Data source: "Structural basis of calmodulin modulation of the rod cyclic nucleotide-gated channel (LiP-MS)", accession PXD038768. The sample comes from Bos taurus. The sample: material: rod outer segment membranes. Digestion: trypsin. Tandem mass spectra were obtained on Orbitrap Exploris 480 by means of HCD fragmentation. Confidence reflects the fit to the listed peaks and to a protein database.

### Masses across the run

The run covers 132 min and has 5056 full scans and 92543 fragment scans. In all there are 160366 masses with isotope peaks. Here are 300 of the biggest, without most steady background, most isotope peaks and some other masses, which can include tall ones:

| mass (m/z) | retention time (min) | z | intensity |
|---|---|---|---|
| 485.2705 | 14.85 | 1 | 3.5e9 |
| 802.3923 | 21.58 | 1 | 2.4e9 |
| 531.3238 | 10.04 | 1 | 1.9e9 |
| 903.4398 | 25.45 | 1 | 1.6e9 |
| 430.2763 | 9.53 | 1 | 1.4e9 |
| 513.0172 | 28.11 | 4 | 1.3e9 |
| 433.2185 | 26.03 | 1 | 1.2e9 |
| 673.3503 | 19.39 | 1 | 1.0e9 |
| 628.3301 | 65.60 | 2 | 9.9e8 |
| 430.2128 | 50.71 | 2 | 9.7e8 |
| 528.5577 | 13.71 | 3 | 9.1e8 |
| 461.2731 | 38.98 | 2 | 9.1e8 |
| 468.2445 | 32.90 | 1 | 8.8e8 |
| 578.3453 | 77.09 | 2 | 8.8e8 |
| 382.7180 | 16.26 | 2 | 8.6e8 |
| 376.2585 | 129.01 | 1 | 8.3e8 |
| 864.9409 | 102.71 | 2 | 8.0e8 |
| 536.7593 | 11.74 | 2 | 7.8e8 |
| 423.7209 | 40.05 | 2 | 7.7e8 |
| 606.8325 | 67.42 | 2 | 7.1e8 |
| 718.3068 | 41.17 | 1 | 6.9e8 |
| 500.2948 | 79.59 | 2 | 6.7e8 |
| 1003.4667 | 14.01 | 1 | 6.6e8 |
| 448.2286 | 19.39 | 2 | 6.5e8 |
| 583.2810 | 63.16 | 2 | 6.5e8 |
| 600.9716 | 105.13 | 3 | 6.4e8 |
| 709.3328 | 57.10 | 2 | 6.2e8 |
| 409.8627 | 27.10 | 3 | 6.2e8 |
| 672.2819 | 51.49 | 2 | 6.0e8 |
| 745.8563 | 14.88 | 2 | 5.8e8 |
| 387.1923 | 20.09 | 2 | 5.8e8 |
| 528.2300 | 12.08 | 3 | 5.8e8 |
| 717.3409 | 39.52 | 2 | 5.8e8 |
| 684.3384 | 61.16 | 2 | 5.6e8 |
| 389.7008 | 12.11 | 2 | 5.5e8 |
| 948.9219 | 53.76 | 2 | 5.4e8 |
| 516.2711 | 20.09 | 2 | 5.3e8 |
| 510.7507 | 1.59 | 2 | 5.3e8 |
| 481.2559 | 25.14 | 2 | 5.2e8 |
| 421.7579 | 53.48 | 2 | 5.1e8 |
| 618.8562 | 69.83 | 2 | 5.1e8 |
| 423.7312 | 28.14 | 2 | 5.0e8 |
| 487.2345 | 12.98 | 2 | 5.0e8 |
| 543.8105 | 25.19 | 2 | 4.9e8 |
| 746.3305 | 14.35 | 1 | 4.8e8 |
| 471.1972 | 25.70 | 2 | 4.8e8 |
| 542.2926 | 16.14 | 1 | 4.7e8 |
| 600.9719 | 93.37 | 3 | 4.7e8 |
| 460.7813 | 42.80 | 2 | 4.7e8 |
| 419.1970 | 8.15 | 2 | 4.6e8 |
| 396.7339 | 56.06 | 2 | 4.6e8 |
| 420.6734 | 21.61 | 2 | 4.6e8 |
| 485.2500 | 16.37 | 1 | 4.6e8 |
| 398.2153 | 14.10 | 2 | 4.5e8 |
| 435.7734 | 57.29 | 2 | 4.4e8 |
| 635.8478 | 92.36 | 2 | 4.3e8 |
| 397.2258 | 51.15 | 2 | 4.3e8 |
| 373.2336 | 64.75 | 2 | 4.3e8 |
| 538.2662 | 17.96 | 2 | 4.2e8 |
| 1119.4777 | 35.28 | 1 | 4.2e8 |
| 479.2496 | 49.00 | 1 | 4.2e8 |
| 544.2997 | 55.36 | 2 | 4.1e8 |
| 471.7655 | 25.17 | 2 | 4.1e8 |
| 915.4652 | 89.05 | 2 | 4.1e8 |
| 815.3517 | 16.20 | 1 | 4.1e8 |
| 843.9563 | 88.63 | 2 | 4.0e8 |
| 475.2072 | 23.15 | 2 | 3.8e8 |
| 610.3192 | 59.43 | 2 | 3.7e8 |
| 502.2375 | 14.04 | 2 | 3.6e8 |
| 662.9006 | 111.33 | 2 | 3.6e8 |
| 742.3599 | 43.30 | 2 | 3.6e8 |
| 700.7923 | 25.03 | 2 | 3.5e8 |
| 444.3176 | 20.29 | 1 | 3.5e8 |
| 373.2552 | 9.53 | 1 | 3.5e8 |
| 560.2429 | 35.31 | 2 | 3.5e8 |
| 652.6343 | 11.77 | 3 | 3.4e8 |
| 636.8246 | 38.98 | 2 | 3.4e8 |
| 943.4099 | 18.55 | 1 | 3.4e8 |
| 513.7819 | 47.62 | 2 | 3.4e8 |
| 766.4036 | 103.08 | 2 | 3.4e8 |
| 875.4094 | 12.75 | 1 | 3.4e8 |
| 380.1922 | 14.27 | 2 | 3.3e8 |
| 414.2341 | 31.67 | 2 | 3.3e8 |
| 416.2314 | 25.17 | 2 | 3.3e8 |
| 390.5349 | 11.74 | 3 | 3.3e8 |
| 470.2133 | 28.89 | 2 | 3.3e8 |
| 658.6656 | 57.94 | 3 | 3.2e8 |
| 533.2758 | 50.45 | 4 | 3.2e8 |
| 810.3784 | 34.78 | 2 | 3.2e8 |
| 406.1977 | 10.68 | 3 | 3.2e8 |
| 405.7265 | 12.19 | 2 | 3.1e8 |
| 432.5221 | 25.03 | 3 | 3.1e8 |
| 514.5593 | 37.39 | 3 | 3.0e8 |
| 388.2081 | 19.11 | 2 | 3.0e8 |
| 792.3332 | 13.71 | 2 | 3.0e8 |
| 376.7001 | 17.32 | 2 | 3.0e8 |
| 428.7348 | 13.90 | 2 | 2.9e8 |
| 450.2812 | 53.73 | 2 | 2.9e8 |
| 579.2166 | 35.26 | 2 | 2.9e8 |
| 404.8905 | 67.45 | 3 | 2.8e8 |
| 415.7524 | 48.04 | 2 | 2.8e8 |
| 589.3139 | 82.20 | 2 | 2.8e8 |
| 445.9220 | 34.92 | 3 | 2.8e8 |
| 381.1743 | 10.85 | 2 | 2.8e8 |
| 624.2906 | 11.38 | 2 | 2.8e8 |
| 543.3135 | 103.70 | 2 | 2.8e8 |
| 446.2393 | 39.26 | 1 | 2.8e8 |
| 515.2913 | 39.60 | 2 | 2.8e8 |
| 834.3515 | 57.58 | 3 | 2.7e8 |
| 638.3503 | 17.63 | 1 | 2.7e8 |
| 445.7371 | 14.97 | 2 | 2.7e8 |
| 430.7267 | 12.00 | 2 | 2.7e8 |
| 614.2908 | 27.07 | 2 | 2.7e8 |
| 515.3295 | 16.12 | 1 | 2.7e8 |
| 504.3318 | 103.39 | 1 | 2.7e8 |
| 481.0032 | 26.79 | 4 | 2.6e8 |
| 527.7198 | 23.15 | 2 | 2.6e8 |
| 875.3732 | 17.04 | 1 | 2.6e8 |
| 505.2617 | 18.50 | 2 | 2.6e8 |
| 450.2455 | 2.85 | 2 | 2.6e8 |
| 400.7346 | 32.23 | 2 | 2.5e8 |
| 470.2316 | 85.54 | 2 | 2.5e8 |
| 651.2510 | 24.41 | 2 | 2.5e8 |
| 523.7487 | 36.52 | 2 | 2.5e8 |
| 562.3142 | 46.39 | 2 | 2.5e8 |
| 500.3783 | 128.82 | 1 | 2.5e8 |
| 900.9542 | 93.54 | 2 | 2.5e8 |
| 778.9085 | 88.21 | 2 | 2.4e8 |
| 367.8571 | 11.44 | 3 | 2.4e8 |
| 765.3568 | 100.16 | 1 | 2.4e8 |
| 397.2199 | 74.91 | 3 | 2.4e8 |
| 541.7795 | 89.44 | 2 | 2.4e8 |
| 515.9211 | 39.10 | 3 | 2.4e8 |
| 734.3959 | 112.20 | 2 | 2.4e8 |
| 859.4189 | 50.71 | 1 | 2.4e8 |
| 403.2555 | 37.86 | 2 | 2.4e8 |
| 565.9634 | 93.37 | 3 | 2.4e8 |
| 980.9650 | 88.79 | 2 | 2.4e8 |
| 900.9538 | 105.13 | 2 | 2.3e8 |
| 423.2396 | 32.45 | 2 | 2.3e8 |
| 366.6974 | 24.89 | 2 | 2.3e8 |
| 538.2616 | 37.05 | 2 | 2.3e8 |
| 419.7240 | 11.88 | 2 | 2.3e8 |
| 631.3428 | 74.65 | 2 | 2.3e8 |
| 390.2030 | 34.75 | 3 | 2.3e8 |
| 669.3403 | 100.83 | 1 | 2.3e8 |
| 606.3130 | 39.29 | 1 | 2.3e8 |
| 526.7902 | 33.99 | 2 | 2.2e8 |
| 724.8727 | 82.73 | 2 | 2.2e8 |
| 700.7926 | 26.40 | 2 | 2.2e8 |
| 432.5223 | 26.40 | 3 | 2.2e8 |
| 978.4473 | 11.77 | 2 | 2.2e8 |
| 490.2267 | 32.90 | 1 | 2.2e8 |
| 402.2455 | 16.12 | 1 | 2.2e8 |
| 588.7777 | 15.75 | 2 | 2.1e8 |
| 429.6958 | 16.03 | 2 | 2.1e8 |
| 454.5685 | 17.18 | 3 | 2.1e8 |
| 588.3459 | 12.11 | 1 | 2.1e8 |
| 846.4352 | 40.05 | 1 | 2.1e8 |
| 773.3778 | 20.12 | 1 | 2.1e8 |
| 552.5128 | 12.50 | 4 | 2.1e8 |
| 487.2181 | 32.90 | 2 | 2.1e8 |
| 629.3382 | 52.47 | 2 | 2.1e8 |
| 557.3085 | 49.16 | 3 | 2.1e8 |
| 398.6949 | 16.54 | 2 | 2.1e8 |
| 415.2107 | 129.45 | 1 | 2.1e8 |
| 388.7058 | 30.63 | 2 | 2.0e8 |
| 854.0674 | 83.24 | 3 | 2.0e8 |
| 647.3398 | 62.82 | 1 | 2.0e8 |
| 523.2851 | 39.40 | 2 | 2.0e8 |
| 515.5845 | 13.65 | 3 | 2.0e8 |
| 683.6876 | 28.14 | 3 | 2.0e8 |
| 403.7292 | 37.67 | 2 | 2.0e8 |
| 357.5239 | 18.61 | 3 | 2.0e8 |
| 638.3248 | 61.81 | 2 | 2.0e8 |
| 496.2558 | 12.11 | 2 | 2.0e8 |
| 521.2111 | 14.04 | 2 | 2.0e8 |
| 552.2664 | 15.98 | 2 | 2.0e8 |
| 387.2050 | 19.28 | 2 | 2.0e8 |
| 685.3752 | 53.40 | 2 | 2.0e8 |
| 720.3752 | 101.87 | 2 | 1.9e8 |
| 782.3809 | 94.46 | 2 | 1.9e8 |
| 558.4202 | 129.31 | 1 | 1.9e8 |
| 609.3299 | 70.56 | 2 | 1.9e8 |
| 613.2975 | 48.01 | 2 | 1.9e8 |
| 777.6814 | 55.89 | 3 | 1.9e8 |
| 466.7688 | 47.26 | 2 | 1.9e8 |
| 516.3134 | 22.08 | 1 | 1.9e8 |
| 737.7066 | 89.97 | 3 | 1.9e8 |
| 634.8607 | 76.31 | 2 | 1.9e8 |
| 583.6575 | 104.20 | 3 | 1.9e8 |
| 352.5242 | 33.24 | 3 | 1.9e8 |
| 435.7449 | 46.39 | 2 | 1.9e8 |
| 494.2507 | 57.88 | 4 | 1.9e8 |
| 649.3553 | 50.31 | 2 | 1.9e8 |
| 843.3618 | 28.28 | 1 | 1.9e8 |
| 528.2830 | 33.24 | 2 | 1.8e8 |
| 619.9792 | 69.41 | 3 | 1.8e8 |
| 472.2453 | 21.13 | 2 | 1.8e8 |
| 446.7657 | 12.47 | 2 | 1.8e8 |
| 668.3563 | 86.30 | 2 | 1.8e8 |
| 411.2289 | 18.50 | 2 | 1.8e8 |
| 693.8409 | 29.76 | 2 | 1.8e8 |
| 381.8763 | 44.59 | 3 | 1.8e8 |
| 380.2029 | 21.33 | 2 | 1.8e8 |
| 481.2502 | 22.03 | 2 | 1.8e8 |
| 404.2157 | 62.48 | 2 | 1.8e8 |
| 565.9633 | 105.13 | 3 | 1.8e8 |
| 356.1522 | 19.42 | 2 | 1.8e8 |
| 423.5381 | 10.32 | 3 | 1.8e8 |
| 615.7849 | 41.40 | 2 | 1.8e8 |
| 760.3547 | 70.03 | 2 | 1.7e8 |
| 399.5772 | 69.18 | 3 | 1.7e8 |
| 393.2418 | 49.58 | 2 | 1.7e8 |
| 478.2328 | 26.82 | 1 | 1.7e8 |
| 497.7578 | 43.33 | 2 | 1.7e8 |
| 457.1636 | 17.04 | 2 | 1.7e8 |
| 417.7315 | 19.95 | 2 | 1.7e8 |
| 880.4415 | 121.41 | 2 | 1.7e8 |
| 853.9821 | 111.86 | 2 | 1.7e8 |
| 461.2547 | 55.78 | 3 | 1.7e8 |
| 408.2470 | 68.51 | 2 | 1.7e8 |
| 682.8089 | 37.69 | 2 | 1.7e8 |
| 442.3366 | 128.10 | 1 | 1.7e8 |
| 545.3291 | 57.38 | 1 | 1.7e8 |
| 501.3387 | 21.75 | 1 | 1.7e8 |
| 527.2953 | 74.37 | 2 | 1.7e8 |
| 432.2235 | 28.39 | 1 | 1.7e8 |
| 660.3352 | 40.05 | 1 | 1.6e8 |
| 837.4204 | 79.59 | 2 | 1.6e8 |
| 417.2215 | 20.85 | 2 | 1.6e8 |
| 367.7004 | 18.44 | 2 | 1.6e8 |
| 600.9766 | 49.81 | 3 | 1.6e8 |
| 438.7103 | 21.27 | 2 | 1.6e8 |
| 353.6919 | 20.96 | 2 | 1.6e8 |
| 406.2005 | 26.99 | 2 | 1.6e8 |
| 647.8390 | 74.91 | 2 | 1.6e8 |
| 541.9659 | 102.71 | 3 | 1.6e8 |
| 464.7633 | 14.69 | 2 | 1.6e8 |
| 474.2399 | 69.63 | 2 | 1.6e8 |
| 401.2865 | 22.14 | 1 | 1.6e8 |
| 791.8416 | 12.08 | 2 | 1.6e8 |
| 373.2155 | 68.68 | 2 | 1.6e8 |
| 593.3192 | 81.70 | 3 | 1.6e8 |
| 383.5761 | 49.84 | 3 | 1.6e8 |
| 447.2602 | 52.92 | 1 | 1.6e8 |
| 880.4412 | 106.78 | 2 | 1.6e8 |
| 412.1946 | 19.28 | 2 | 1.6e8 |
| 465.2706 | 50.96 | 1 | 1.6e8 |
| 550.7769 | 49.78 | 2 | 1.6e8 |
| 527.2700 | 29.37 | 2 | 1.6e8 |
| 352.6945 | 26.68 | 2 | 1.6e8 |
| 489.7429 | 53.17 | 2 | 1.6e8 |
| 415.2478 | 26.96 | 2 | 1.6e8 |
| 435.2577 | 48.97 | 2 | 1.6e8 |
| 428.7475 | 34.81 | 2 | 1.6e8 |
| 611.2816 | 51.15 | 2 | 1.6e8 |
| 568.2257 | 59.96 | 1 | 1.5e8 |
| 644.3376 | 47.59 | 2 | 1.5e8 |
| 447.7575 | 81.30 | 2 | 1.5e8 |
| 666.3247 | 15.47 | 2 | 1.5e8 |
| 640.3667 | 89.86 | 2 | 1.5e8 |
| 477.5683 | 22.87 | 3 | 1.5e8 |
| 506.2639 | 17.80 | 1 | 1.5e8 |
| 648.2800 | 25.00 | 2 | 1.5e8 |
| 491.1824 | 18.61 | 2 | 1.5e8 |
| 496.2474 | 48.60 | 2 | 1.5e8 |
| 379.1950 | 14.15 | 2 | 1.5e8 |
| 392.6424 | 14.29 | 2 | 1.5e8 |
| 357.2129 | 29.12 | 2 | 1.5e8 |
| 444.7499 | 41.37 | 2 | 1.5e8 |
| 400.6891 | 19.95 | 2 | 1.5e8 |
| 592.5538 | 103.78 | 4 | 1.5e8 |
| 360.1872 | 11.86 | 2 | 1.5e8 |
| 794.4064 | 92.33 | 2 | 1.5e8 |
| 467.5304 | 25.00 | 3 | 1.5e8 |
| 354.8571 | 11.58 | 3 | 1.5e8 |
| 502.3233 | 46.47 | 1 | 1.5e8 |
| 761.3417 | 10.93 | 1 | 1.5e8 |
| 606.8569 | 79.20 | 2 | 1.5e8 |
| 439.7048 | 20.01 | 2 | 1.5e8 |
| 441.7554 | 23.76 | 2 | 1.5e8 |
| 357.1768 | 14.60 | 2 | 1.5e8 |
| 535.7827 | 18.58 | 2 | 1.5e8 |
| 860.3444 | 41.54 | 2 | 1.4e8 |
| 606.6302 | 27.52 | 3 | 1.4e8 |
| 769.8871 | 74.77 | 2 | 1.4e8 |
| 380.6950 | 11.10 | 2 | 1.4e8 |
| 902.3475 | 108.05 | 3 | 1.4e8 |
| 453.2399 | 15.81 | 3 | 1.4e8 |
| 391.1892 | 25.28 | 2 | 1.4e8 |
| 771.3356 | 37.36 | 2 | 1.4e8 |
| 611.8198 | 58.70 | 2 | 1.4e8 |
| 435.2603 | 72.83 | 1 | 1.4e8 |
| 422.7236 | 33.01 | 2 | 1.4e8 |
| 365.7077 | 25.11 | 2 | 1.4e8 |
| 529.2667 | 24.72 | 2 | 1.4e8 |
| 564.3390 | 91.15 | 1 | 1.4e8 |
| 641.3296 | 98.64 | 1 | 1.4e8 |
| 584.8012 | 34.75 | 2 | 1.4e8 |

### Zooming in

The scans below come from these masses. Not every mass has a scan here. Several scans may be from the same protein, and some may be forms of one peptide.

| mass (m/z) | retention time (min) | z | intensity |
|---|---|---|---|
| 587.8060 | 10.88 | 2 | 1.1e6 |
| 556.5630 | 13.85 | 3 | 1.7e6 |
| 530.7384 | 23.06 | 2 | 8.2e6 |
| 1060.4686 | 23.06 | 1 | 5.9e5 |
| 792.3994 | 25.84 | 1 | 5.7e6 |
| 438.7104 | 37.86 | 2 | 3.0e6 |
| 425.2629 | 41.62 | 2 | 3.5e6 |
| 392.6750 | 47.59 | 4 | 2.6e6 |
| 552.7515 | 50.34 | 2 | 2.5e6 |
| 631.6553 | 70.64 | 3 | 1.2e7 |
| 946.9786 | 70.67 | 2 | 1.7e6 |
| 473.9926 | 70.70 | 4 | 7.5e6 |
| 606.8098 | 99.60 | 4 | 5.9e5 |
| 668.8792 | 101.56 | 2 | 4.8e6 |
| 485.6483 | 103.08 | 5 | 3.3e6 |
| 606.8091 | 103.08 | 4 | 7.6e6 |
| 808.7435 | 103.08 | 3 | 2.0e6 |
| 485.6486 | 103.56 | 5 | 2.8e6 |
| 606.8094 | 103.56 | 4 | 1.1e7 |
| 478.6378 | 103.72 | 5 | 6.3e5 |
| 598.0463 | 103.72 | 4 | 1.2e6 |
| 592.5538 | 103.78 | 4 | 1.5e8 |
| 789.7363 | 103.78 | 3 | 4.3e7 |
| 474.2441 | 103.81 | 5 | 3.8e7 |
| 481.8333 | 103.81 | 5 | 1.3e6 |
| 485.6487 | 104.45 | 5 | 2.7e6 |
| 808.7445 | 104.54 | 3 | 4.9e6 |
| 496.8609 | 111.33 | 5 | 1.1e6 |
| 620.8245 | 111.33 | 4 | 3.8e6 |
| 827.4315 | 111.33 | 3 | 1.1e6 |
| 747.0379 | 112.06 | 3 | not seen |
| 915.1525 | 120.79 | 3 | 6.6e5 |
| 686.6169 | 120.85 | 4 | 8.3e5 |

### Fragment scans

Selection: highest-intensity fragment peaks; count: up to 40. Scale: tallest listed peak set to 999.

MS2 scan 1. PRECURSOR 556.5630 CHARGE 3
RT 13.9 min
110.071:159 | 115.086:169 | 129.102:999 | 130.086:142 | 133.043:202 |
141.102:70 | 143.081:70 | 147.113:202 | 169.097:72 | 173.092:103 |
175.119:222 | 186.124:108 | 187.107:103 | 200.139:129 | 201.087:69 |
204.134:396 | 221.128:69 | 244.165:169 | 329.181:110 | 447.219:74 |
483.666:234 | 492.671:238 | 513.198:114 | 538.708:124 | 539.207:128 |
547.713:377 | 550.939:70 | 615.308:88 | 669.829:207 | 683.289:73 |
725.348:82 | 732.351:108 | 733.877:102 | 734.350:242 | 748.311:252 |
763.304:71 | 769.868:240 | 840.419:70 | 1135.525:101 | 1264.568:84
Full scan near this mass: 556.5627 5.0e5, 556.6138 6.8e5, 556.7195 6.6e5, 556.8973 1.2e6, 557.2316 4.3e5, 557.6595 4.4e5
Fragment assignments:
mz,ion
147.113,y1 +K
244.165,y2 +P
748.311,y6
683.289,y11++
763.304,y12++ +C[+57.0215]
143.081,b2 +AA
129.102,y1-H2O
130.086,y1-NH3
115.086,a2
133.043,immonium C(cam)
Putative IDs:
- AAC[+57.0215]SC[+57.0215]NQKPC[+57.0215]SC[+57.0215]PK (highly likely)
Source protein: Glutamate decarboxylase 2 (GAD2, F1N6X2)

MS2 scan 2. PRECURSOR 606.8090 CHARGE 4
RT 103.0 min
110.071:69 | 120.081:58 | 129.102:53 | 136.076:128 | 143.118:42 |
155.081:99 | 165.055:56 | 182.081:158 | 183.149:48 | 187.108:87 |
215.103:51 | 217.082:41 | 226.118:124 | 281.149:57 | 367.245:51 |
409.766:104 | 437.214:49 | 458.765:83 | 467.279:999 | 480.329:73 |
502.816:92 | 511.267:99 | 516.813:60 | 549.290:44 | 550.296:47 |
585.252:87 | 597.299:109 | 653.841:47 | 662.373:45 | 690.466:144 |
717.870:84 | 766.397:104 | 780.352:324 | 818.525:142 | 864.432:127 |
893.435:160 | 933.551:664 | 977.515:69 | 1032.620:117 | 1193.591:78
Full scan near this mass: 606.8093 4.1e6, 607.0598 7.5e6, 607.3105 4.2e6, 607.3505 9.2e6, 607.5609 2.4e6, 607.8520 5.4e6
Fragment assignments:
mz,ion
549.290,y4
662.373,y5 +L
864.432,y7 +SD
977.515,y8 +L
1193.591,y10 +SE
597.299,y10++
653.841,y11++ +L
717.870,y13++ +GA
766.397,y14++ +P
511.267,y14+++
437.214,b4
550.296,b5 +L
780.352,b7 +DD
893.435,b8 +L
129.102,y1-H2O
143.118,a2
226.118,int PGA
110.071,immonium H
Putative IDs:
- AVEHLDDLPGALSELSDLHAH[+57.0215]K (less likely)
- AVEHLDDLPGALSELSDLH[+57.0215]AHK (less likely)
These differ only in where the modification sits.
Source protein: Hemoglobin subunit alpha (HBA, P01966) (or a close relative), if the peptide is right

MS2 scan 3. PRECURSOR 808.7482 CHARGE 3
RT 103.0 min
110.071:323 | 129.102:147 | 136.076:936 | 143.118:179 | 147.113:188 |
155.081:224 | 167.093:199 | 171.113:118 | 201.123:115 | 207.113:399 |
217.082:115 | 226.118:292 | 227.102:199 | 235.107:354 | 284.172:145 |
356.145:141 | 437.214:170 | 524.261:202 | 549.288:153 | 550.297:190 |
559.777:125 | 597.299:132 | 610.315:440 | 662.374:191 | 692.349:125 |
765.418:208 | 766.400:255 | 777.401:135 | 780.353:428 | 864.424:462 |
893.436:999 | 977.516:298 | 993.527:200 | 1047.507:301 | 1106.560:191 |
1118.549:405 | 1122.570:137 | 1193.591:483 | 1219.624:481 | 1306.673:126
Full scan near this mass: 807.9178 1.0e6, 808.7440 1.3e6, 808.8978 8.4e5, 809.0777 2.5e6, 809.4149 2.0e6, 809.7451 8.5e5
Fragment assignments:
mz,ion
147.113,y1 +K
284.172,y2 +H
549.288,y4 +H[+57.0215]A
662.374,y5 +L
777.401,y6 +D
864.424,y7 +S
977.516,y8 +L
1106.560,y9 +E
1193.591,y10 +S
597.299,y10++
1306.673,y11 +L
766.400,y14++ +PGA
171.113,b2 +AV
437.214,b4 +EH
550.297,b5 +L
780.353,b7 +DD
893.436,b8 +L
1047.507,b10 +PG
524.261,b10++
1118.549,b11 +A
559.777,b11++
129.102,y1-H2O
143.118,a2
155.081,int PG
201.123,int LS
217.082,int SE
226.118,int PGA
110.071,immonium H
Putative IDs:
- AVEHLDDLPGALSELSDLH[+57.0215]AHK (less likely)
Source protein: Hemoglobin subunit alpha (HBA, P01966) (or a close relative), if the peptide is right

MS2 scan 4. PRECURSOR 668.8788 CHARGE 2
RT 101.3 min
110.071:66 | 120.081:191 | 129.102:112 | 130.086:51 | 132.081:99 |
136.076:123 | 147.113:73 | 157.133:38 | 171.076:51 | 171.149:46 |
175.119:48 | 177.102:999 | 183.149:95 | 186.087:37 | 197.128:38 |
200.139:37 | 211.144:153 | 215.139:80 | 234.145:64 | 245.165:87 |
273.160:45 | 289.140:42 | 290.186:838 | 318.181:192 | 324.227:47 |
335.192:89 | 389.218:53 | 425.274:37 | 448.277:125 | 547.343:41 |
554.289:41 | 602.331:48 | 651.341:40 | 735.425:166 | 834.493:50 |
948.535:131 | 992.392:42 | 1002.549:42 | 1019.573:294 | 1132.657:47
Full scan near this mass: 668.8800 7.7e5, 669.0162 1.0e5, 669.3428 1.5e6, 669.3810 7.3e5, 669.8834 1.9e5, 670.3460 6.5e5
Fragment assignments:
mz,ion
147.113,y1 +K
234.145,y2 +S
335.192,y3 +T
448.277,y4 +L
547.343,y5 +V
735.425,y7 +ST
834.493,y8 +V
948.535,y9 +N
1019.573,y10 +A
1132.657,y11 +L
318.181,b2 +[+57.0215]-FL
389.218,b3 +A
602.331,b5 +NV
129.102,y1-H2O
130.086,y1-NH3
177.102,a1
290.186,a2
186.087,int AN
197.128,int LT-H2O
215.139,int LT
120.081,immonium F
Putative IDs:
- [+57.0215]-FLANVSTVLTSK (highly likely)
Source protein: Hemoglobin subunit alpha (HBA, P01966) (or a close relative)

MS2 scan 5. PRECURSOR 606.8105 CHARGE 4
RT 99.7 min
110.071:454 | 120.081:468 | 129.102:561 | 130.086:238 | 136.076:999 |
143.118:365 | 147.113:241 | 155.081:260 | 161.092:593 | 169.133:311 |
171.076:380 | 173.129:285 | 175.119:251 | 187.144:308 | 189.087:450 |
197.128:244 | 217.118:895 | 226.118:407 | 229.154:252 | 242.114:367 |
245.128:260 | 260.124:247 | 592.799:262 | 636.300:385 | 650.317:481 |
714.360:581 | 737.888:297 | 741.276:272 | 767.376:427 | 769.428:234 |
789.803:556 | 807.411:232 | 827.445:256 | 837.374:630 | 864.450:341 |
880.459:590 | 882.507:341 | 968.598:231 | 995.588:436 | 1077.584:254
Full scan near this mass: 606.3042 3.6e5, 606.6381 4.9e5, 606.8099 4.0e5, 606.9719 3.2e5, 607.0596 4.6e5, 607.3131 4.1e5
Fragment assignments:
mz,ion
147.113,y1 +K
807.411,y7
737.888,y14++
837.374,b7
714.360,b20+++
129.102,y1-H2O
130.086,y1-NH3
143.118,a2
110.071,immonium H
Putative IDs:
- AVEH[+57.0215]LDDLPGALSELSDLHAHK (less likely)
- [+57.0215]-AVEHLDDLPGALSELSDLHAHK (less likely)
- AVEHLDD[+57.0215]LPGALSELSDLHAHK (less likely)
These differ only in where the modification sits.
Source protein: Hemoglobin subunit alpha (HBA, P01966) (or a close relative), if the peptide is right

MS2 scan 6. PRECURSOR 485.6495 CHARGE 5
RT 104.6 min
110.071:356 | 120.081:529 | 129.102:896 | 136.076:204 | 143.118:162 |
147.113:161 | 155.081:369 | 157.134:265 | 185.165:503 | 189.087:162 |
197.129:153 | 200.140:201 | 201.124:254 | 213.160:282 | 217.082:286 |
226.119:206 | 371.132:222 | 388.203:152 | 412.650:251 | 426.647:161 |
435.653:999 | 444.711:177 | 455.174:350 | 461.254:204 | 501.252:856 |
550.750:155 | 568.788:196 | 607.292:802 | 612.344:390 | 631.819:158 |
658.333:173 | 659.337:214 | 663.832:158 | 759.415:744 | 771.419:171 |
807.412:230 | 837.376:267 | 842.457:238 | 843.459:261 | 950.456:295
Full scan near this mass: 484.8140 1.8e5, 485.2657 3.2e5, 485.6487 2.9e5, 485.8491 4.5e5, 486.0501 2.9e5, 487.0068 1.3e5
Fragment assignments:
mz,ion
147.113,y1 +K
807.412,y7
568.788,y10++ +SEL
837.376,b7
950.456,b8 +L
129.102,y1-H2O
143.118,a2
110.071,immonium H
Putative IDs:
- AVEH[+57.0215]LDDLPGALSELSDLHAHK (less likely)
- [+57.0215]-AVEHLDDLPGALSELSDLHAHK (less likely)
These differ only in where the modification sits.
Source protein: Hemoglobin subunit alpha (HBA, P01966) (or a close relative), if the peptide is right

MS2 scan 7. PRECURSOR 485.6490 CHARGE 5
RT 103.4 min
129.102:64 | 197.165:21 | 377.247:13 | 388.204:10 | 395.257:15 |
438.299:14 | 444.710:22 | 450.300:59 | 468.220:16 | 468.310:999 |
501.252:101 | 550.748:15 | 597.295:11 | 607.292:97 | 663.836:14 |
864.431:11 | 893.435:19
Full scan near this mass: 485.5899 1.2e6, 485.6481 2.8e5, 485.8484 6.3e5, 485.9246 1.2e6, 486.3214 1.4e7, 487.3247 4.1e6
Fragment assignments:
mz,ion
864.431,y7
597.295,y10++ +SEL
893.435,b8
129.102,y1-H2O
Putative IDs:
- AVEHLDDLPGALSELSDLHAH[+57.0215]K (less likely)
- AVEHLDDLPGALSELSDLH[+57.0215]AHK (less likely)
These differ only in where the modification sits.
Source protein: Hemoglobin subunit alpha (HBA, P01966) (or a close relative), if the peptide is right

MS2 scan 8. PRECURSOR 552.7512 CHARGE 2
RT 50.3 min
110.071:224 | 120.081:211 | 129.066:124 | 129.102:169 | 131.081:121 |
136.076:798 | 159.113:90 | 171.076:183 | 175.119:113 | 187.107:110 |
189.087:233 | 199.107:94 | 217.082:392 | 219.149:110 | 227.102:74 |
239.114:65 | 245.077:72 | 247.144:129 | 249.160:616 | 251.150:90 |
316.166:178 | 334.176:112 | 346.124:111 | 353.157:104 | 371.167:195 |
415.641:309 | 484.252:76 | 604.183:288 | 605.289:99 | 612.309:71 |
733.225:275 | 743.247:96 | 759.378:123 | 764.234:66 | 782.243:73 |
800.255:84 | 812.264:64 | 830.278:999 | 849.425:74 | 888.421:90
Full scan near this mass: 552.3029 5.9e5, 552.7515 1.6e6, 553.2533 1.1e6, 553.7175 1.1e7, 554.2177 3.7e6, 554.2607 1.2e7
Fragment assignments: none
Putative IDs: unidentified

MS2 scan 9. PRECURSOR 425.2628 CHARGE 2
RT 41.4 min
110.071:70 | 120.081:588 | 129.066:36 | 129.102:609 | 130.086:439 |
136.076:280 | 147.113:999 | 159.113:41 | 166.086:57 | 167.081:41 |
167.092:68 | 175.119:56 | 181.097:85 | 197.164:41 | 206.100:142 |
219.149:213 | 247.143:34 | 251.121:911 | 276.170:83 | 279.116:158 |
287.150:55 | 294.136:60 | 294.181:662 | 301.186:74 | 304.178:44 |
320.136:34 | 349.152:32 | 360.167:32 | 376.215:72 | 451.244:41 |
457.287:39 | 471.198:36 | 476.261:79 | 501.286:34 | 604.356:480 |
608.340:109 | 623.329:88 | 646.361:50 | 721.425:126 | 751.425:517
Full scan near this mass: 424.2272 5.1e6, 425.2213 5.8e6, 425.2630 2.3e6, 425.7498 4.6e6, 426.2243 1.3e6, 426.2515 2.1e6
Fragment assignments:
mz,ion
147.113,y1 +K
608.340,y5
721.425,y6 +L
129.102,y1-H2O
130.086,y1-NH3
287.150,b5-NH3++
349.152,int FNS
120.081,immonium F
Putative IDs:
- KLFNSLK (more likely than not)
- KLFNLSK (less likely)
More than one peptide fits the precursor and some of the fragments.
Source protein: Cytochrome b-c1 complex subunit 6, mitochondrial (UQCRH, P00126), if the peptide is right

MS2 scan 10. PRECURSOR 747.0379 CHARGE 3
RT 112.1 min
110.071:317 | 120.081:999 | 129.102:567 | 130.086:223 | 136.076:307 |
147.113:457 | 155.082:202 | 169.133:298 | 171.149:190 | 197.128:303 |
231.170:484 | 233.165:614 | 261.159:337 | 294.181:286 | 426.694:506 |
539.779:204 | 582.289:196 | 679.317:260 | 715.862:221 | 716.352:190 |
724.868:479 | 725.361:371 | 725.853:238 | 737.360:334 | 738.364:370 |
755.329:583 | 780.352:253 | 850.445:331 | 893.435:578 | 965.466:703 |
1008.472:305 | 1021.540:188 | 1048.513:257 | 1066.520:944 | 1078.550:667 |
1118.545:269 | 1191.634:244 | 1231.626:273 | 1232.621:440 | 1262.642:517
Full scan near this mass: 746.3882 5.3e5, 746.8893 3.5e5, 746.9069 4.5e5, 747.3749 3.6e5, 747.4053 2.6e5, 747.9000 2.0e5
Fragment assignments:
mz,ion
679.317,y6
1008.472,y9 +SEL
780.352,b7
893.435,b8 +L
1118.545,b11 +PGA
1231.626,b12 +L
110.071,immonium H
Putative IDs:
- AVEHLDDLPGALSELSDLHAH (highly likely)
Source protein: Hemoglobin subunit alpha (HBA, P01966) (or a close relative)

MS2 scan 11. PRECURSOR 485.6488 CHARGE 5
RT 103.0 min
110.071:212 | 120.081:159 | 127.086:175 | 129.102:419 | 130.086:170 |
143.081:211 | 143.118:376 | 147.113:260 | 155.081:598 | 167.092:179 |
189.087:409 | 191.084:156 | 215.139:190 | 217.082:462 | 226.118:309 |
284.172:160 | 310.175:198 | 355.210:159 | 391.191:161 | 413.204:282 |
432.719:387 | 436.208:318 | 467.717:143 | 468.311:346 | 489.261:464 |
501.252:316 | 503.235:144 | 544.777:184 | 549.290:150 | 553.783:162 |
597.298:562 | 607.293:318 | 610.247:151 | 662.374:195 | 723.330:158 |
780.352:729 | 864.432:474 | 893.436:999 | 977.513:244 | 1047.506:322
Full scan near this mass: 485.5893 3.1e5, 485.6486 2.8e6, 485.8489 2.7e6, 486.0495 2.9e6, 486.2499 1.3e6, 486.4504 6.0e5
Relative to scan 10, this peptide measures about 185.12 Da heavier. Recurring here: that scan's b7 and b8. Shifted by that mass: scan 10's y6 to 864.432 (y7 here).
Fragment assignments:
mz,ion
147.113,y1 +K
284.172,y2 +H
355.210,y3 +A
549.290,y4 +H[+57.0215]
662.374,y5 +L
864.432,y7 +SD
432.719,y7++
977.513,y8 +L
489.261,y8++
553.783,y9++ +E
597.298,y10++ +S
780.352,b7
893.436,b8 +L
1047.506,b10 +PG
129.102,y1-H2O
130.086,y1-NH3
544.777,y9-H2O++
143.118,a2
127.086,int PG-CO
155.081,int PG
189.087,int SE-CO
217.082,int SE
226.118,int PGA
110.071,immonium H
Putative IDs:
- AVEHLDDLPGALSELSDLH[+57.0215]AHK (highly likely)
Source protein: Hemoglobin subunit alpha (HBA, P01966) (or a close relative)

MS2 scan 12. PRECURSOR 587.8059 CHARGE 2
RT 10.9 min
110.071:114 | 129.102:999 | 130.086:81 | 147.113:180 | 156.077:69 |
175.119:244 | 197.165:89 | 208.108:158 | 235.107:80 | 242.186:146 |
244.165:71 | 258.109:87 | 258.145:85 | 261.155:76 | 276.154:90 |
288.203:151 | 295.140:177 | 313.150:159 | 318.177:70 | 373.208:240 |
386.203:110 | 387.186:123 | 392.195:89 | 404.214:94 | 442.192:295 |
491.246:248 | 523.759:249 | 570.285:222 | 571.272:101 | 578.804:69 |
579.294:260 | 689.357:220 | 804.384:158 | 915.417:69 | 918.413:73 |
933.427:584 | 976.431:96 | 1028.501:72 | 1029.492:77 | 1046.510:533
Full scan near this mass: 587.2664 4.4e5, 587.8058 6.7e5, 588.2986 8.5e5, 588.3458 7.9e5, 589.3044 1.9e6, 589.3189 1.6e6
Fragment assignments:
mz,ion
147.113,y1 +K
404.214,y3 +EQ
689.357,y5 +ER
804.384,y6 +D
933.427,y7 +E
1046.510,y8 +L
523.759,y8++
242.186,b2 +KL
386.203,b6++
1028.501,b8 +EQ
129.102,y1-H2O
130.086,y1-NH3
258.145,y2-NH3
387.186,y3-NH3
915.417,y7-H2O
1029.492,y8-NH3
578.804,parent-H2O++
579.294,parent-NH3++
258.109,int EQ
Putative IDs:
- KLEDEREQK (almost certain)
Source protein: Espin (ESPN, A0A3Q1LRF8)

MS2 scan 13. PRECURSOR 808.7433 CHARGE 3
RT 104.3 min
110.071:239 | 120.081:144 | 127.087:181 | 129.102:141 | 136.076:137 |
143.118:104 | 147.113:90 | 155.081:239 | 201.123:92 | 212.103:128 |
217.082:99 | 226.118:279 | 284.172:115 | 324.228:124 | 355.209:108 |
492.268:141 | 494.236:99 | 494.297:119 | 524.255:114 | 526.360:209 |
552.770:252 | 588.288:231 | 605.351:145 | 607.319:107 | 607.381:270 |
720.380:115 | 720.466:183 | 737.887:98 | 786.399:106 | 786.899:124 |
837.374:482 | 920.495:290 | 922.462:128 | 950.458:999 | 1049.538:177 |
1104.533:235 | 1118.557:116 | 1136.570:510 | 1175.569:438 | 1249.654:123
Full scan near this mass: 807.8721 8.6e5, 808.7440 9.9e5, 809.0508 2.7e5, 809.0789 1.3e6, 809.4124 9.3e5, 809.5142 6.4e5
Fragment assignments:
mz,ion
147.113,y1 +K
284.172,y2 +H
355.209,y3 +A
492.268,y4 +H
605.351,y5 +L
720.380,y6 +D
920.495,y8 +LS
1049.538,y9 +E
1136.570,y10 +S
1249.654,y11 +L
737.887,y14++ +PGA
494.236,b4
607.319,b5 +L
837.374,b7 +DD
950.458,b8 +L
524.255,b9++ +P
1104.533,b10 +G
552.770,b10++
1175.569,b11 +A
588.288,b11++
129.102,y1-H2O
1118.557,y10-H2O
922.462,a8
127.087,int PG-CO
155.081,int PG
201.123,int LS
217.082,int SE
226.118,int PGA
110.071,immonium H
Putative IDs:
- [+57.0215]-AVEHLDDLPGALSELSDLHAHK (about even)
- AVEH[+57.0215]LDDLPGALSELSDLHAHK (less likely)
These differ only in where the modification sits.
Source protein: Hemoglobin subunit alpha (HBA, P01966) (or a close relative), if the peptide is right

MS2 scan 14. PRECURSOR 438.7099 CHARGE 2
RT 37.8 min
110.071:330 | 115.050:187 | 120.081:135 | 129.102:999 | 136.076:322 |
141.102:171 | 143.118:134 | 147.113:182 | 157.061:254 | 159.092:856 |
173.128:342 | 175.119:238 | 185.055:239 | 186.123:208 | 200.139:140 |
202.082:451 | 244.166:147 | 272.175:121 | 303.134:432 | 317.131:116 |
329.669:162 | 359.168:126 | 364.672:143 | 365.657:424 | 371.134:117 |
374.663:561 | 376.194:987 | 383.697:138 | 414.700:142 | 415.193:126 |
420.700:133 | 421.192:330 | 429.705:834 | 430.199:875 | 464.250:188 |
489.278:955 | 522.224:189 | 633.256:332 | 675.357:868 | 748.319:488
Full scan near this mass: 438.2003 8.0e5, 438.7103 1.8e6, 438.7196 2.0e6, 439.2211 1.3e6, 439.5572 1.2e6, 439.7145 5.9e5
Against scan 1, the neutral mass is about 791.26 Da lighter. The peaks in common include that scan's y1, y2 and y6.
Fragment assignments:
mz,ion
147.113,y1 +K
244.166,y2 +P
748.319,y6
374.663,y6++
633.256,b5
317.131,b5++
365.657,b6++ +P
129.102,y1-H2O
429.705,parent-H2O++
430.199,parent-NH3++
Putative IDs:
- KPC[+57.0215]SC[+57.0215]PK (more likely than not)
Source protein: Glutamate decarboxylase 2 (GAD2, F1N6X2), if the peptide is right

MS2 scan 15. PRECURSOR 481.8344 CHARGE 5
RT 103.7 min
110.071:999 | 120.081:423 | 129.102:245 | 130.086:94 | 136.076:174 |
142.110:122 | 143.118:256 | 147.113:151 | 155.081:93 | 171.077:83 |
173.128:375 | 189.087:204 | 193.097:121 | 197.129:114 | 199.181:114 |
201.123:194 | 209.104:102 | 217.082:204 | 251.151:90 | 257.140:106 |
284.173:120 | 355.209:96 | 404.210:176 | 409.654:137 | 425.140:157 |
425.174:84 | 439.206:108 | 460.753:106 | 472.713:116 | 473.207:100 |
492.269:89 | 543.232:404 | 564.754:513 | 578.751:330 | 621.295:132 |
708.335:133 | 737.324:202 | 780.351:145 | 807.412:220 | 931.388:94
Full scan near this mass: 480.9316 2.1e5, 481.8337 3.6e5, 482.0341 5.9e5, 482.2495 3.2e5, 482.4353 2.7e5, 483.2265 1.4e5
Fragment assignments:
mz,ion
147.113,y1 +K
284.173,y2 +H
355.209,y3 +A
492.269,y4 +H
807.412,y7 +SDL
404.210,y7++
460.753,y8++ +L
409.654,b7++
931.388,b8 +L
543.232,b10++ +PG
578.751,b11++ +A
129.102,y1-H2O
130.086,y1-NH3
143.118,a2
155.081,int PG
173.128,int LS-CO
189.087,int SE-CO
201.123,int LS
209.104,int HA
217.082,int SE
251.151,int HL
110.071,immonium H
Putative IDs:
- AVEHLDDLPGALSELSDLHAHK with a calcium ion in place of two protons (+37.947 Da) (unlocalised) (about even)
Source protein: Hemoglobin subunit alpha (HBA, P01966) (or a close relative), if the peptide is right

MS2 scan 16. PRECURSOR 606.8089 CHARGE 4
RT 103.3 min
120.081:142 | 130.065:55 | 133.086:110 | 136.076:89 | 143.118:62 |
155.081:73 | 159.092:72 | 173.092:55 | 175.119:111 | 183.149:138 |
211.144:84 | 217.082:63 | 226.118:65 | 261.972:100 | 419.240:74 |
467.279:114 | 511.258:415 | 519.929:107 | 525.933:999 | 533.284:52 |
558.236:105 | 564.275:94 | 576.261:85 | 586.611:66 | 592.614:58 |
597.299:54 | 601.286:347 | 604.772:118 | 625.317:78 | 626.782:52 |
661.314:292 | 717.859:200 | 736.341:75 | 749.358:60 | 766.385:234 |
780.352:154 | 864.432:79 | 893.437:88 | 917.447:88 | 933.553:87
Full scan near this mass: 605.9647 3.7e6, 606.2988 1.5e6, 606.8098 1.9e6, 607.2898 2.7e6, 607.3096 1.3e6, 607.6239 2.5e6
Fragment assignments:
mz,ion
864.432,y7
597.299,y10++ +SEL
780.352,b7
893.437,b8 +L
143.118,a2
226.118,int PGA
Putative IDs:
- AVEHLDDLPGALSELSDLHAH[+57.0215]K (less likely)
- AVEHLDDLPGALSELSDLH[+57.0215]AHK (less likely)
These differ only in where the modification sits.
Source protein: Hemoglobin subunit alpha (HBA, P01966) (or a close relative), if the peptide is right

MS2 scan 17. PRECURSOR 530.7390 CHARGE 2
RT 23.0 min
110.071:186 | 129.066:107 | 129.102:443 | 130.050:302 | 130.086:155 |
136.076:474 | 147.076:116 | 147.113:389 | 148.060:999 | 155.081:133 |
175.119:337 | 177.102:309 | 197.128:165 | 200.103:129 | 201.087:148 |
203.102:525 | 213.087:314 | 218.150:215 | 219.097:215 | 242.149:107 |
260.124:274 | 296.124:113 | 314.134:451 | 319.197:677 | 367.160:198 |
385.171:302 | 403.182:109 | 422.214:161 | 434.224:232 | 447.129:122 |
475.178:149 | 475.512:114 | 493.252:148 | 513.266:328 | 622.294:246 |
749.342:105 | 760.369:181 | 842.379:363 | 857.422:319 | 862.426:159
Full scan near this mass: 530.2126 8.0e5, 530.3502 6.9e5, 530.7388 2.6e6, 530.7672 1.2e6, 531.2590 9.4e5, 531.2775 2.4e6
Fragment assignments:
mz,ion
148.060,y1 +E
219.097,y2 +A
422.214,b5
493.252,b6 +A
622.294,b7 +E
842.379,b9 +YG
130.050,y1-H2O
201.087,y2-H2O
129.102,a2
110.071,immonium H
136.076,immonium Y
Putative IDs:
- VGGHAAEYGAE (almost certain)
Source protein: Hemoglobin subunit alpha (HBA, P01966) (or a close relative)

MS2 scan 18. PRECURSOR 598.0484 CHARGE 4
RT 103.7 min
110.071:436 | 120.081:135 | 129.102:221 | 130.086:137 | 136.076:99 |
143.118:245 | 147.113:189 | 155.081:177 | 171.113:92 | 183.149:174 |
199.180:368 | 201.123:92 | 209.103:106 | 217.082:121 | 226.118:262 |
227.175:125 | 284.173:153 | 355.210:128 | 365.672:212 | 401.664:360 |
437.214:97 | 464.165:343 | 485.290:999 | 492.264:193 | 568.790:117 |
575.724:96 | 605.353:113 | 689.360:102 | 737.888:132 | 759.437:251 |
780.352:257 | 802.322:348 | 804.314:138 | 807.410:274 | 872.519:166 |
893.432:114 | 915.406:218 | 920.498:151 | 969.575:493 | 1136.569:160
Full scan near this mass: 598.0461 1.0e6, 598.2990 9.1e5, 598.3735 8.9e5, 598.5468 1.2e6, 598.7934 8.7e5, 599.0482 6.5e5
Against scan 11, this peptide measures about 35.04 Da lighter. The peaks in common include that scan's y1, y2 and y3.
Fragment assignments:
mz,ion
147.113,y1 +K
284.173,y2 +H
355.210,y3 +A
492.264,y4 +H
605.353,y5 +L
807.410,y7 +SD
920.498,y8 +L
1136.569,y10 +SE
568.790,y10++
689.360,y13++ +GAL
737.888,y14++ +P
171.113,b2 +AV
437.214,b4 +EH
802.322,b7 +LD[+21.9819]D
401.664,b7++
915.406,b8 +L
129.102,y1-H2O
130.086,y1-NH3
143.118,a2
155.081,int PG
201.123,int LS
209.103,int HA
217.082,int SE
226.118,int PGA
110.071,immonium H
Putative IDs:
- AVEHLDDLPGALSELSDLHAHK with a sodium ion in place of a proton (+21.982 Da); the site is not settled (highly likely)
Source protein: Hemoglobin subunit alpha (HBA, P01966) (or a close relative)

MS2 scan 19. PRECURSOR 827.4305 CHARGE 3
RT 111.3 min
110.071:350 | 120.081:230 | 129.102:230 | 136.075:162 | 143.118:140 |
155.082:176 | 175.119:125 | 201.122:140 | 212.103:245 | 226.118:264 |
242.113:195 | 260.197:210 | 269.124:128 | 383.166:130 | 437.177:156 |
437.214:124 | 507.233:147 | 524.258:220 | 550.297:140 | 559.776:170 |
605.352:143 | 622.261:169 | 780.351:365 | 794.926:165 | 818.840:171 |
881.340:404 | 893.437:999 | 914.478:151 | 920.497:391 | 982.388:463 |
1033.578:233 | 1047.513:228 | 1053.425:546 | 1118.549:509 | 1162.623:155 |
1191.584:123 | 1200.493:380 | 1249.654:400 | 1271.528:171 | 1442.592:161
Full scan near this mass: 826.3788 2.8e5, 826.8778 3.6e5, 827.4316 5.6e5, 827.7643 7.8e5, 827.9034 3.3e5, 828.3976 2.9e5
Relative to scan 11, the neutral mass is about 56.06 Da heavier. Shared peaks include that scan's b7, b8 and b10. Moved by the same mass: scan 11's y4 to 605.352 (y5 here), y7 to 920.497 (y8 here), y8 to 1033.578 (y9 here).
Fragment assignments:
mz,ion
260.197,y2 +KL
605.352,y5 +HAH
920.497,y8 +SDL
1033.578,y9 +L
1162.623,y10 +E
1249.654,y11 +S
437.214,b4
550.297,b5 +L
780.351,b7 +DD
893.437,b8 +L
1047.513,b10 +PG
524.258,b10++
1118.549,b11 +A
559.776,b11++
143.118,a2
155.082,int PG
201.122,int LS
226.118,int PGA
110.071,immonium H
Putative IDs:
- AVEHLDDLPGALSELSDLHAHKL (almost certain)
Source protein: Hemoglobin subunit alpha (HBA, P01966) (or a close relative)

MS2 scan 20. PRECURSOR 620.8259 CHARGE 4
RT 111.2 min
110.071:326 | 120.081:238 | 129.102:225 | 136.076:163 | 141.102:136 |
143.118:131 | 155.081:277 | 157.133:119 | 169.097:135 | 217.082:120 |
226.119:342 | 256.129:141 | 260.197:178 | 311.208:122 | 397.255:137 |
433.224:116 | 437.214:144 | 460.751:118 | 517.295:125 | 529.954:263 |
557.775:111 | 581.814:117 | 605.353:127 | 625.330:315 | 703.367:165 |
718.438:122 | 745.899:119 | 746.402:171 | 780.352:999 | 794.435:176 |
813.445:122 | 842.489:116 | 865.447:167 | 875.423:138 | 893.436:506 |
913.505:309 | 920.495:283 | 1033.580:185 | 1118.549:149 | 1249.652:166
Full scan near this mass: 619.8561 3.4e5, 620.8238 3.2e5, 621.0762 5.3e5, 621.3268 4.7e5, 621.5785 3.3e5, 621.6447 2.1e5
The same neutral mass as scan 19, in a different charge state and at about the same time. Shared peaks include that scan's b7, b8, b11, y2, y5, y8, y9 and y11.
Fragment assignments:
mz,ion
260.197,y2 +KL
397.255,y3 +H
605.353,y5 +HA
718.438,y6 +L
920.495,y8 +SD
460.751,y8++
1033.580,y9 +L
517.295,y9++
581.814,y10++ +E
1249.652,y11 +S
625.330,y11++
745.899,y14++ +GAL
794.435,y15++ +P
529.954,y15+++
437.214,b4
780.352,b7 +LDD
893.436,b8 +L
1118.549,b11 +PGA
875.423,b8-H2O
143.118,a2
865.447,a8
155.081,int PG
217.082,int SE
226.119,int PGA
110.071,immonium H
746.402,y14++ iso1
Putative IDs:
- AVEHLDDLPGALSELSDLHAHKL (almost certain)
Source protein: Hemoglobin subunit alpha (HBA, P01966) (or a close relative)

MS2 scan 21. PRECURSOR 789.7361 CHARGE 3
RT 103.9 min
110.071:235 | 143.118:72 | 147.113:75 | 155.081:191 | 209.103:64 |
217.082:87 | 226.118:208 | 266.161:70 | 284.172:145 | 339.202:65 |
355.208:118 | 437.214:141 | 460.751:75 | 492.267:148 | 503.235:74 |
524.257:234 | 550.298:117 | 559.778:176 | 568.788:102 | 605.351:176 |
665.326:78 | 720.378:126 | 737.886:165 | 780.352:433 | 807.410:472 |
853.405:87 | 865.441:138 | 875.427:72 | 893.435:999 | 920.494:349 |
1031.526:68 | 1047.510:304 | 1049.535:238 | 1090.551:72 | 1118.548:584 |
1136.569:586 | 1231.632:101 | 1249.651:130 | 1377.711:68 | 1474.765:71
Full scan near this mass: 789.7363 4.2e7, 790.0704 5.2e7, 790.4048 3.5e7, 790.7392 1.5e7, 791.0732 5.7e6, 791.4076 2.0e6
Relative to scan 11, this peptide measures about 57.02 Da lighter. Recurring here: that scan's b7, b8, b10, y1, y2 and y3. Moved by the same mass, divided by the ion's charge: that scan's y4 to 492.267, y5 to 605.351, y7 to 807.410, y8 to 920.494, y8++ to 460.751.
Fragment assignments:
mz,ion
147.113,y1 +K
284.172,y2 +H
355.208,y3 +A
492.267,y4 +H
605.351,y5 +L
720.378,y6 +D
807.410,y7 +S
920.494,y8 +L
460.751,y8++
1049.535,y9 +E
1136.569,y10 +S
568.788,y10++
1249.651,y11 +L
1377.711,y13 +GA
1474.765,y14 +P
737.886,y14++
437.214,b4
550.298,b5 +L
665.326,b6 +D
780.352,b7 +D
893.435,b8 +L
1047.510,b10 +PG
524.257,b10++
1118.548,b11 +A
559.778,b11++
1231.632,b12 +L
266.161,y2-H2O
1031.526,y9-H2O
875.427,b8-H2O
143.118,a2
865.441,a8
1090.551,a11
155.081,int PG
209.103,int HA
217.082,int SE
226.118,int PGA
339.202,int LPGA
110.071,immonium H
Putative IDs:
- AVEHLDDLPGALSELSDLHAHK (almost certain)
Source protein: Hemoglobin subunit alpha (HBA, P01966) (or a close relative)

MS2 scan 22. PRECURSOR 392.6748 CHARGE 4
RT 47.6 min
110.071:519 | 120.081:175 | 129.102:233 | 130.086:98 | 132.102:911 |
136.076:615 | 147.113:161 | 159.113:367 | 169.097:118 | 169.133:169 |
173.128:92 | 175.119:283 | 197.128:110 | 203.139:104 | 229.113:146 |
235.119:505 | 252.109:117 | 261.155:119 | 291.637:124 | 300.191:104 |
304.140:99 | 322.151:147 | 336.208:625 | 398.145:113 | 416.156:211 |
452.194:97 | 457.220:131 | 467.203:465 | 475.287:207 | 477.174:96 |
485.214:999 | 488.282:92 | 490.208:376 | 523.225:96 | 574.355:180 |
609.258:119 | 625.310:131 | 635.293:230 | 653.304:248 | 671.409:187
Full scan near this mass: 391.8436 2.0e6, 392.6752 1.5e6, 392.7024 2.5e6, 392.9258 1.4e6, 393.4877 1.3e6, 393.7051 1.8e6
Fragment assignments:
mz,ion
175.119,y1 +R
488.282,y4 +ALE
609.258,y11++
452.194,y12+++ +H
490.208,y14+++ +GG
129.102,a2
252.109,int GGH
110.071,immonium H
136.076,immonium Y
Putative IDs:
- VGGHAAEYGAEALER with a calcium ion in place of two protons (+37.947 Da) (unlocalised) (about even)
Source protein: Hemoglobin subunit alpha (HBA, P01966) (or a close relative), if the peptide is right

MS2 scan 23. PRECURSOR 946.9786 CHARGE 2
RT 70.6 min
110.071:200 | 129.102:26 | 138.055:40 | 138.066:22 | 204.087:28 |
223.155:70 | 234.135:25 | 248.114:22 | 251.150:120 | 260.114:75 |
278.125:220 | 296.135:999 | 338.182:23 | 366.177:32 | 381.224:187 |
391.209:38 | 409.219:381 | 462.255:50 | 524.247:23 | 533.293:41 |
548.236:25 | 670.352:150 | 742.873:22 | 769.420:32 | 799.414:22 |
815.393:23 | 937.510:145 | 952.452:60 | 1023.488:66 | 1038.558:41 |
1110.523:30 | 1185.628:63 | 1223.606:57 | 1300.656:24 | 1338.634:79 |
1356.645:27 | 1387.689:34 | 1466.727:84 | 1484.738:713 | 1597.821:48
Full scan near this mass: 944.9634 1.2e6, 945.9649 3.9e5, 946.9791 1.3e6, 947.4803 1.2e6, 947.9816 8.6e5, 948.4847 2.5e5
Fragment assignments:
mz,ion
462.255,y4
533.293,y5 +A
670.352,y6 +H
769.420,y7 +V
937.510,y9 +PA
1038.558,y10 +T
1185.628,y11 +F
1300.656,y12 +D
1387.689,y13 +S
1484.738,y14 +P
742.873,y14++
1597.821,y15 +L
799.414,y15++
296.135,b3 +ASH
409.219,b4 +L
1223.606,b12
129.102,y1-H2O
1466.727,y14-H2O
278.125,b3-H2O
391.209,b4-H2O
381.224,a4
223.155,int HL-CO
251.150,int HL
338.182,int SHL
548.236,int PSDFT
110.071,immonium H
Putative IDs:
- ASHLPSDFTPAVHASLDK (almost certain)
Source protein: Hemoglobin subunit alpha (HBA, P01966) (or a close relative)

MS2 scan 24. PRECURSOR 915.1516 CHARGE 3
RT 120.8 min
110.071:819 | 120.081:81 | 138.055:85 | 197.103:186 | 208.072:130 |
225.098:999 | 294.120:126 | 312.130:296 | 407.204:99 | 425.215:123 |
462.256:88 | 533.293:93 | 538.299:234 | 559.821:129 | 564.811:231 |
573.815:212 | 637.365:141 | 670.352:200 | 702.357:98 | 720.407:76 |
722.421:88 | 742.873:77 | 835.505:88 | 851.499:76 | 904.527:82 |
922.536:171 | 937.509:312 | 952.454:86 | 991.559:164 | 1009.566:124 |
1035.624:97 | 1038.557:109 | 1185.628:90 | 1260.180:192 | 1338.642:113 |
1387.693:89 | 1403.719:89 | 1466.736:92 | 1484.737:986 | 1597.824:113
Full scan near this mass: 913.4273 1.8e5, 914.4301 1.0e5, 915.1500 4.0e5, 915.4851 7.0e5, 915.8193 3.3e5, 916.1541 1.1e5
Against scan 23, the neutral mass is about 850.49 Da heavier. Recurring here: scan 23's y6, y9, y10, y11, y13, y14, y14++ and y15.
Fragment assignments:
mz,ion
462.256,y4
533.293,y5 +A
670.352,y6 +H
937.509,y9 +PAV
1038.557,y10 +T
1185.628,y11 +F
1387.693,y13 +SD
1484.737,y14 +P
742.873,y14++
1597.824,y15 +L
1260.180,y24++
225.098,b2 +SH
312.130,b3 +S
425.215,b4 +L
538.299,b5 +L
637.365,b6 +V
851.499,b8 +TL
922.536,b9 +A
1009.566,b10 +S
573.815,b11++ +H
1466.736,y14-H2O
294.120,b3-H2O
407.204,b4-H2O
720.407,b7-H2O
904.527,b9-H2O
991.559,b10-H2O
564.811,b11-H2O++
197.103,a2
110.071,immonium H
120.081,immonium F
Putative IDs:
- SHSLLVTLASHLPSDFTPAVHASLDK (almost certain)
Source protein: Hemoglobin subunit alpha (HBA, P01966) (or a close relative)

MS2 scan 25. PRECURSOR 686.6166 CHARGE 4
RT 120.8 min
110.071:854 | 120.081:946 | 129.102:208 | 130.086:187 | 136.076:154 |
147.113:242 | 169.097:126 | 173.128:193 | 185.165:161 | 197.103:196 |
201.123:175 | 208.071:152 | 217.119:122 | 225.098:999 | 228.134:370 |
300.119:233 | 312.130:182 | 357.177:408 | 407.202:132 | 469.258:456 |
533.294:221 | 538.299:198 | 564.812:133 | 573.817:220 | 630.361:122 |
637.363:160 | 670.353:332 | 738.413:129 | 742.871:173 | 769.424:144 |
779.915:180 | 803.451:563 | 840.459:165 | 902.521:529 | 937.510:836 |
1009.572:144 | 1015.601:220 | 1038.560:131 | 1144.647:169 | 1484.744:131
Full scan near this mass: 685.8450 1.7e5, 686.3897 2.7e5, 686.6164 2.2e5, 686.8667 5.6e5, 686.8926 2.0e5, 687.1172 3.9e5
Same neutral mass as scan 24, at another charge and at about the same time. Recurring here: scan 24's b10, b11++, y5, y6, y9, y10, y14 and y14++.
Fragment assignments:
mz,ion
147.113,y1 +K
533.294,y5
670.353,y6 +H
769.424,y7 +V
840.459,y8 +A
937.510,y9 +P
469.258,y9++
1038.560,y10 +T
1484.744,y14
742.871,y14++
225.098,b2 +SH
312.130,b3 +S
538.299,b5 +LL
637.363,b6 +V
738.413,b7 +T
1009.572,b10 +LAS
573.817,b11++ +H
630.361,b12++ +L
779.915,b15++ +PSD
129.102,y1-H2O
130.086,y1-NH3
407.202,b4-H2O
564.812,b11-H2O++
197.103,a2
169.097,int PA
173.128,int SL-CO
201.123,int SL
300.119,int PSD
110.071,immonium H
120.081,immonium F
Putative IDs:
- SHSLLVTLASHLPSDFTPAVHASLDK (almost certain)
Source protein: Hemoglobin subunit alpha (HBA, P01966) (or a close relative)

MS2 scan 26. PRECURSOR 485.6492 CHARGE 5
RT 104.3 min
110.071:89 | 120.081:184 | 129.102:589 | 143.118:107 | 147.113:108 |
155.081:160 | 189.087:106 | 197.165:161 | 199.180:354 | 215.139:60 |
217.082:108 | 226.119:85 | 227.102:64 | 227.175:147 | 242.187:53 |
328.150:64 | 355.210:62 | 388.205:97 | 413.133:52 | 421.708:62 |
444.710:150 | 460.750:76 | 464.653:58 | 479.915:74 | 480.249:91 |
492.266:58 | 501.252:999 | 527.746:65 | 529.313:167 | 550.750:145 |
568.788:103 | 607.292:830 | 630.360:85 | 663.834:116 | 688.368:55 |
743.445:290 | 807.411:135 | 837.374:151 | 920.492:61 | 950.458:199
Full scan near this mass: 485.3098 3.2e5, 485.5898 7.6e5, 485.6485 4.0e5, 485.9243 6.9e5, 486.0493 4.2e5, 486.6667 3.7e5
Fragment assignments:
mz,ion
147.113,y1 +K
355.210,y3 +AH
492.266,y4 +H
807.411,y7 +SDL
920.492,y8 +L
460.750,y8++
568.788,y10++ +SE
837.374,b7
950.458,b8 +L
129.102,y1-H2O
143.118,a2
110.071,immonium H
Putative IDs:
- AVEH[+57.0215]LDDLPGALSELSDLHAHK (less likely)
- [+57.0215]-AVEHLDDLPGALSELSDLHAHK (less likely)
These differ only in where the modification sits.
Source protein: Hemoglobin subunit alpha (HBA, P01966) (or a close relative), if the peptide is right

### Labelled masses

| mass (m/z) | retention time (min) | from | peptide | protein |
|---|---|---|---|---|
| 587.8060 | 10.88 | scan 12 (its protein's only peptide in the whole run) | KLEDEREQK | ESPN (rests on one peptide) |
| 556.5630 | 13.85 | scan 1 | AAC[+57.0215]SC[+57.0215]NQKPC[+57.0215]SC[+57.0215]PK | GAD2 |
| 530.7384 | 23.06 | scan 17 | VGGHAAEYGAE | HBA (or a close relative) |
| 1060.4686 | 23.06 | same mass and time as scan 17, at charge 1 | VGGHAAEYGAE | HBA (or a close relative) |
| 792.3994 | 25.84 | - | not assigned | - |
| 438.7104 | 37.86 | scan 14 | KPC[+57.0215]SC[+57.0215]PK (uncertain) | GAD2, if the peptide is right |
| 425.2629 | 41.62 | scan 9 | KLFNSLK (uncertain) | UQCRH, if the peptide is right |
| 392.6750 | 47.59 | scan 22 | VGGHAAEYGAEALER plus a calcium ion in place of two protons (+37.947 Da), site not determined (only a guess) | HBA (or a close relative), if the peptide is right |
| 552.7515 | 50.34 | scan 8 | not assigned | - |
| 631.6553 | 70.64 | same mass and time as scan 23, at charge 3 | ASHLPSDFTPAVHASLDK | HBA (or a close relative) |
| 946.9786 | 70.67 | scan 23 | ASHLPSDFTPAVHASLDK | HBA (or a close relative) |
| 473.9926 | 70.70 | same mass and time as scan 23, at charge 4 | ASHLPSDFTPAVHASLDK | HBA (or a close relative) |
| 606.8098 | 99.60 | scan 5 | AVEH[+57.0215]LDDLPGALSELSDLHAHK (only a guess) | HBA (or a close relative), if the peptide is right |
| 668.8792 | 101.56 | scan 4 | [+57.0215]-FLANVSTVLTSK | HBA (or a close relative) |
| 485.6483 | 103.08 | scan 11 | AVEHLDDLPGALSELSDLH[+57.0215]AHK | HBA (or a close relative) |
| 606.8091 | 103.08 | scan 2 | AVEHLDDLPGALSELSDLHAH[+57.0215]K (only a guess) | HBA (or a close relative), if the peptide is right |
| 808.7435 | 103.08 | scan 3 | AVEHLDDLPGALSELSDLH[+57.0215]AHK (only a guess) | HBA (or a close relative), if the peptide is right |
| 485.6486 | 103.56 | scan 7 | AVEHLDDLPGALSELSDLHAH[+57.0215]K (only a guess) | HBA (or a close relative), if the peptide is right |
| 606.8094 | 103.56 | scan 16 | AVEHLDDLPGALSELSDLHAH[+57.0215]K (only a guess) | HBA (or a close relative), if the peptide is right |
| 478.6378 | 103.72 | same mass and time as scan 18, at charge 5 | AVEHLDDLPGALSELSDLHAHK and a sodium ion in place of a proton (+21.982 Da), position not fixed by the fragments | HBA (or a close relative) |
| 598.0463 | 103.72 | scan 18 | AVEHLDDLPGALSELSDLHAHK and a sodium ion in place of a proton (+21.982 Da), position not fixed by the fragments | HBA (or a close relative) |
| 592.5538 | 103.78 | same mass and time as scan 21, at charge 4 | AVEHLDDLPGALSELSDLHAHK | HBA (or a close relative) |
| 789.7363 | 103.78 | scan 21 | AVEHLDDLPGALSELSDLHAHK | HBA (or a close relative) |
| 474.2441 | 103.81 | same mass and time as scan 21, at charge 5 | AVEHLDDLPGALSELSDLHAHK | HBA (or a close relative) |
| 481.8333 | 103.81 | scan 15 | AVEHLDDLPGALSELSDLHAHK with a calcium ion in place of two protons (+37.947 Da); the site is not settled (only a guess) | HBA (or a close relative), if the peptide is right |
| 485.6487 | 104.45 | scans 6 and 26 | AVEH[+57.0215]LDDLPGALSELSDLHAHK (only a guess) | HBA (or a close relative), if the peptide is right |
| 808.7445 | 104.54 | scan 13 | [+57.0215]-AVEHLDDLPGALSELSDLHAHK (only a guess) | HBA (or a close relative), if the peptide is right |
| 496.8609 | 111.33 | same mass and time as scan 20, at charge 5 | AVEHLDDLPGALSELSDLHAHKL | HBA (or a close relative) |
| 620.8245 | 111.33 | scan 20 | AVEHLDDLPGALSELSDLHAHKL | HBA (or a close relative) |
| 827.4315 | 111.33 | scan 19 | AVEHLDDLPGALSELSDLHAHKL | HBA (or a close relative) |
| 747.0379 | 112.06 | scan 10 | AVEHLDDLPGALSELSDLHAH | HBA (or a close relative) |
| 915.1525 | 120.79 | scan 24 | SHSLLVTLASHLPSDFTPAVHASLDK | HBA (or a close relative) |
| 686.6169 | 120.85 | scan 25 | SHSLLVTLASHLPSDFTPAVHASLDK | HBA (or a close relative) |

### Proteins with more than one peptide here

- Scans 4, 10, 11, 17, 18, 19, 20, 21, 23, 24 and 25: 7 peptides of Hemoglobin subunit alpha (HBA, P01966). These scans cover residues 18-28, 70-92 and 103-140 of its 142 residues. Scans 2, 3, 5, 6, 7, 13, 15, 16, 22 and 26 may belong here too.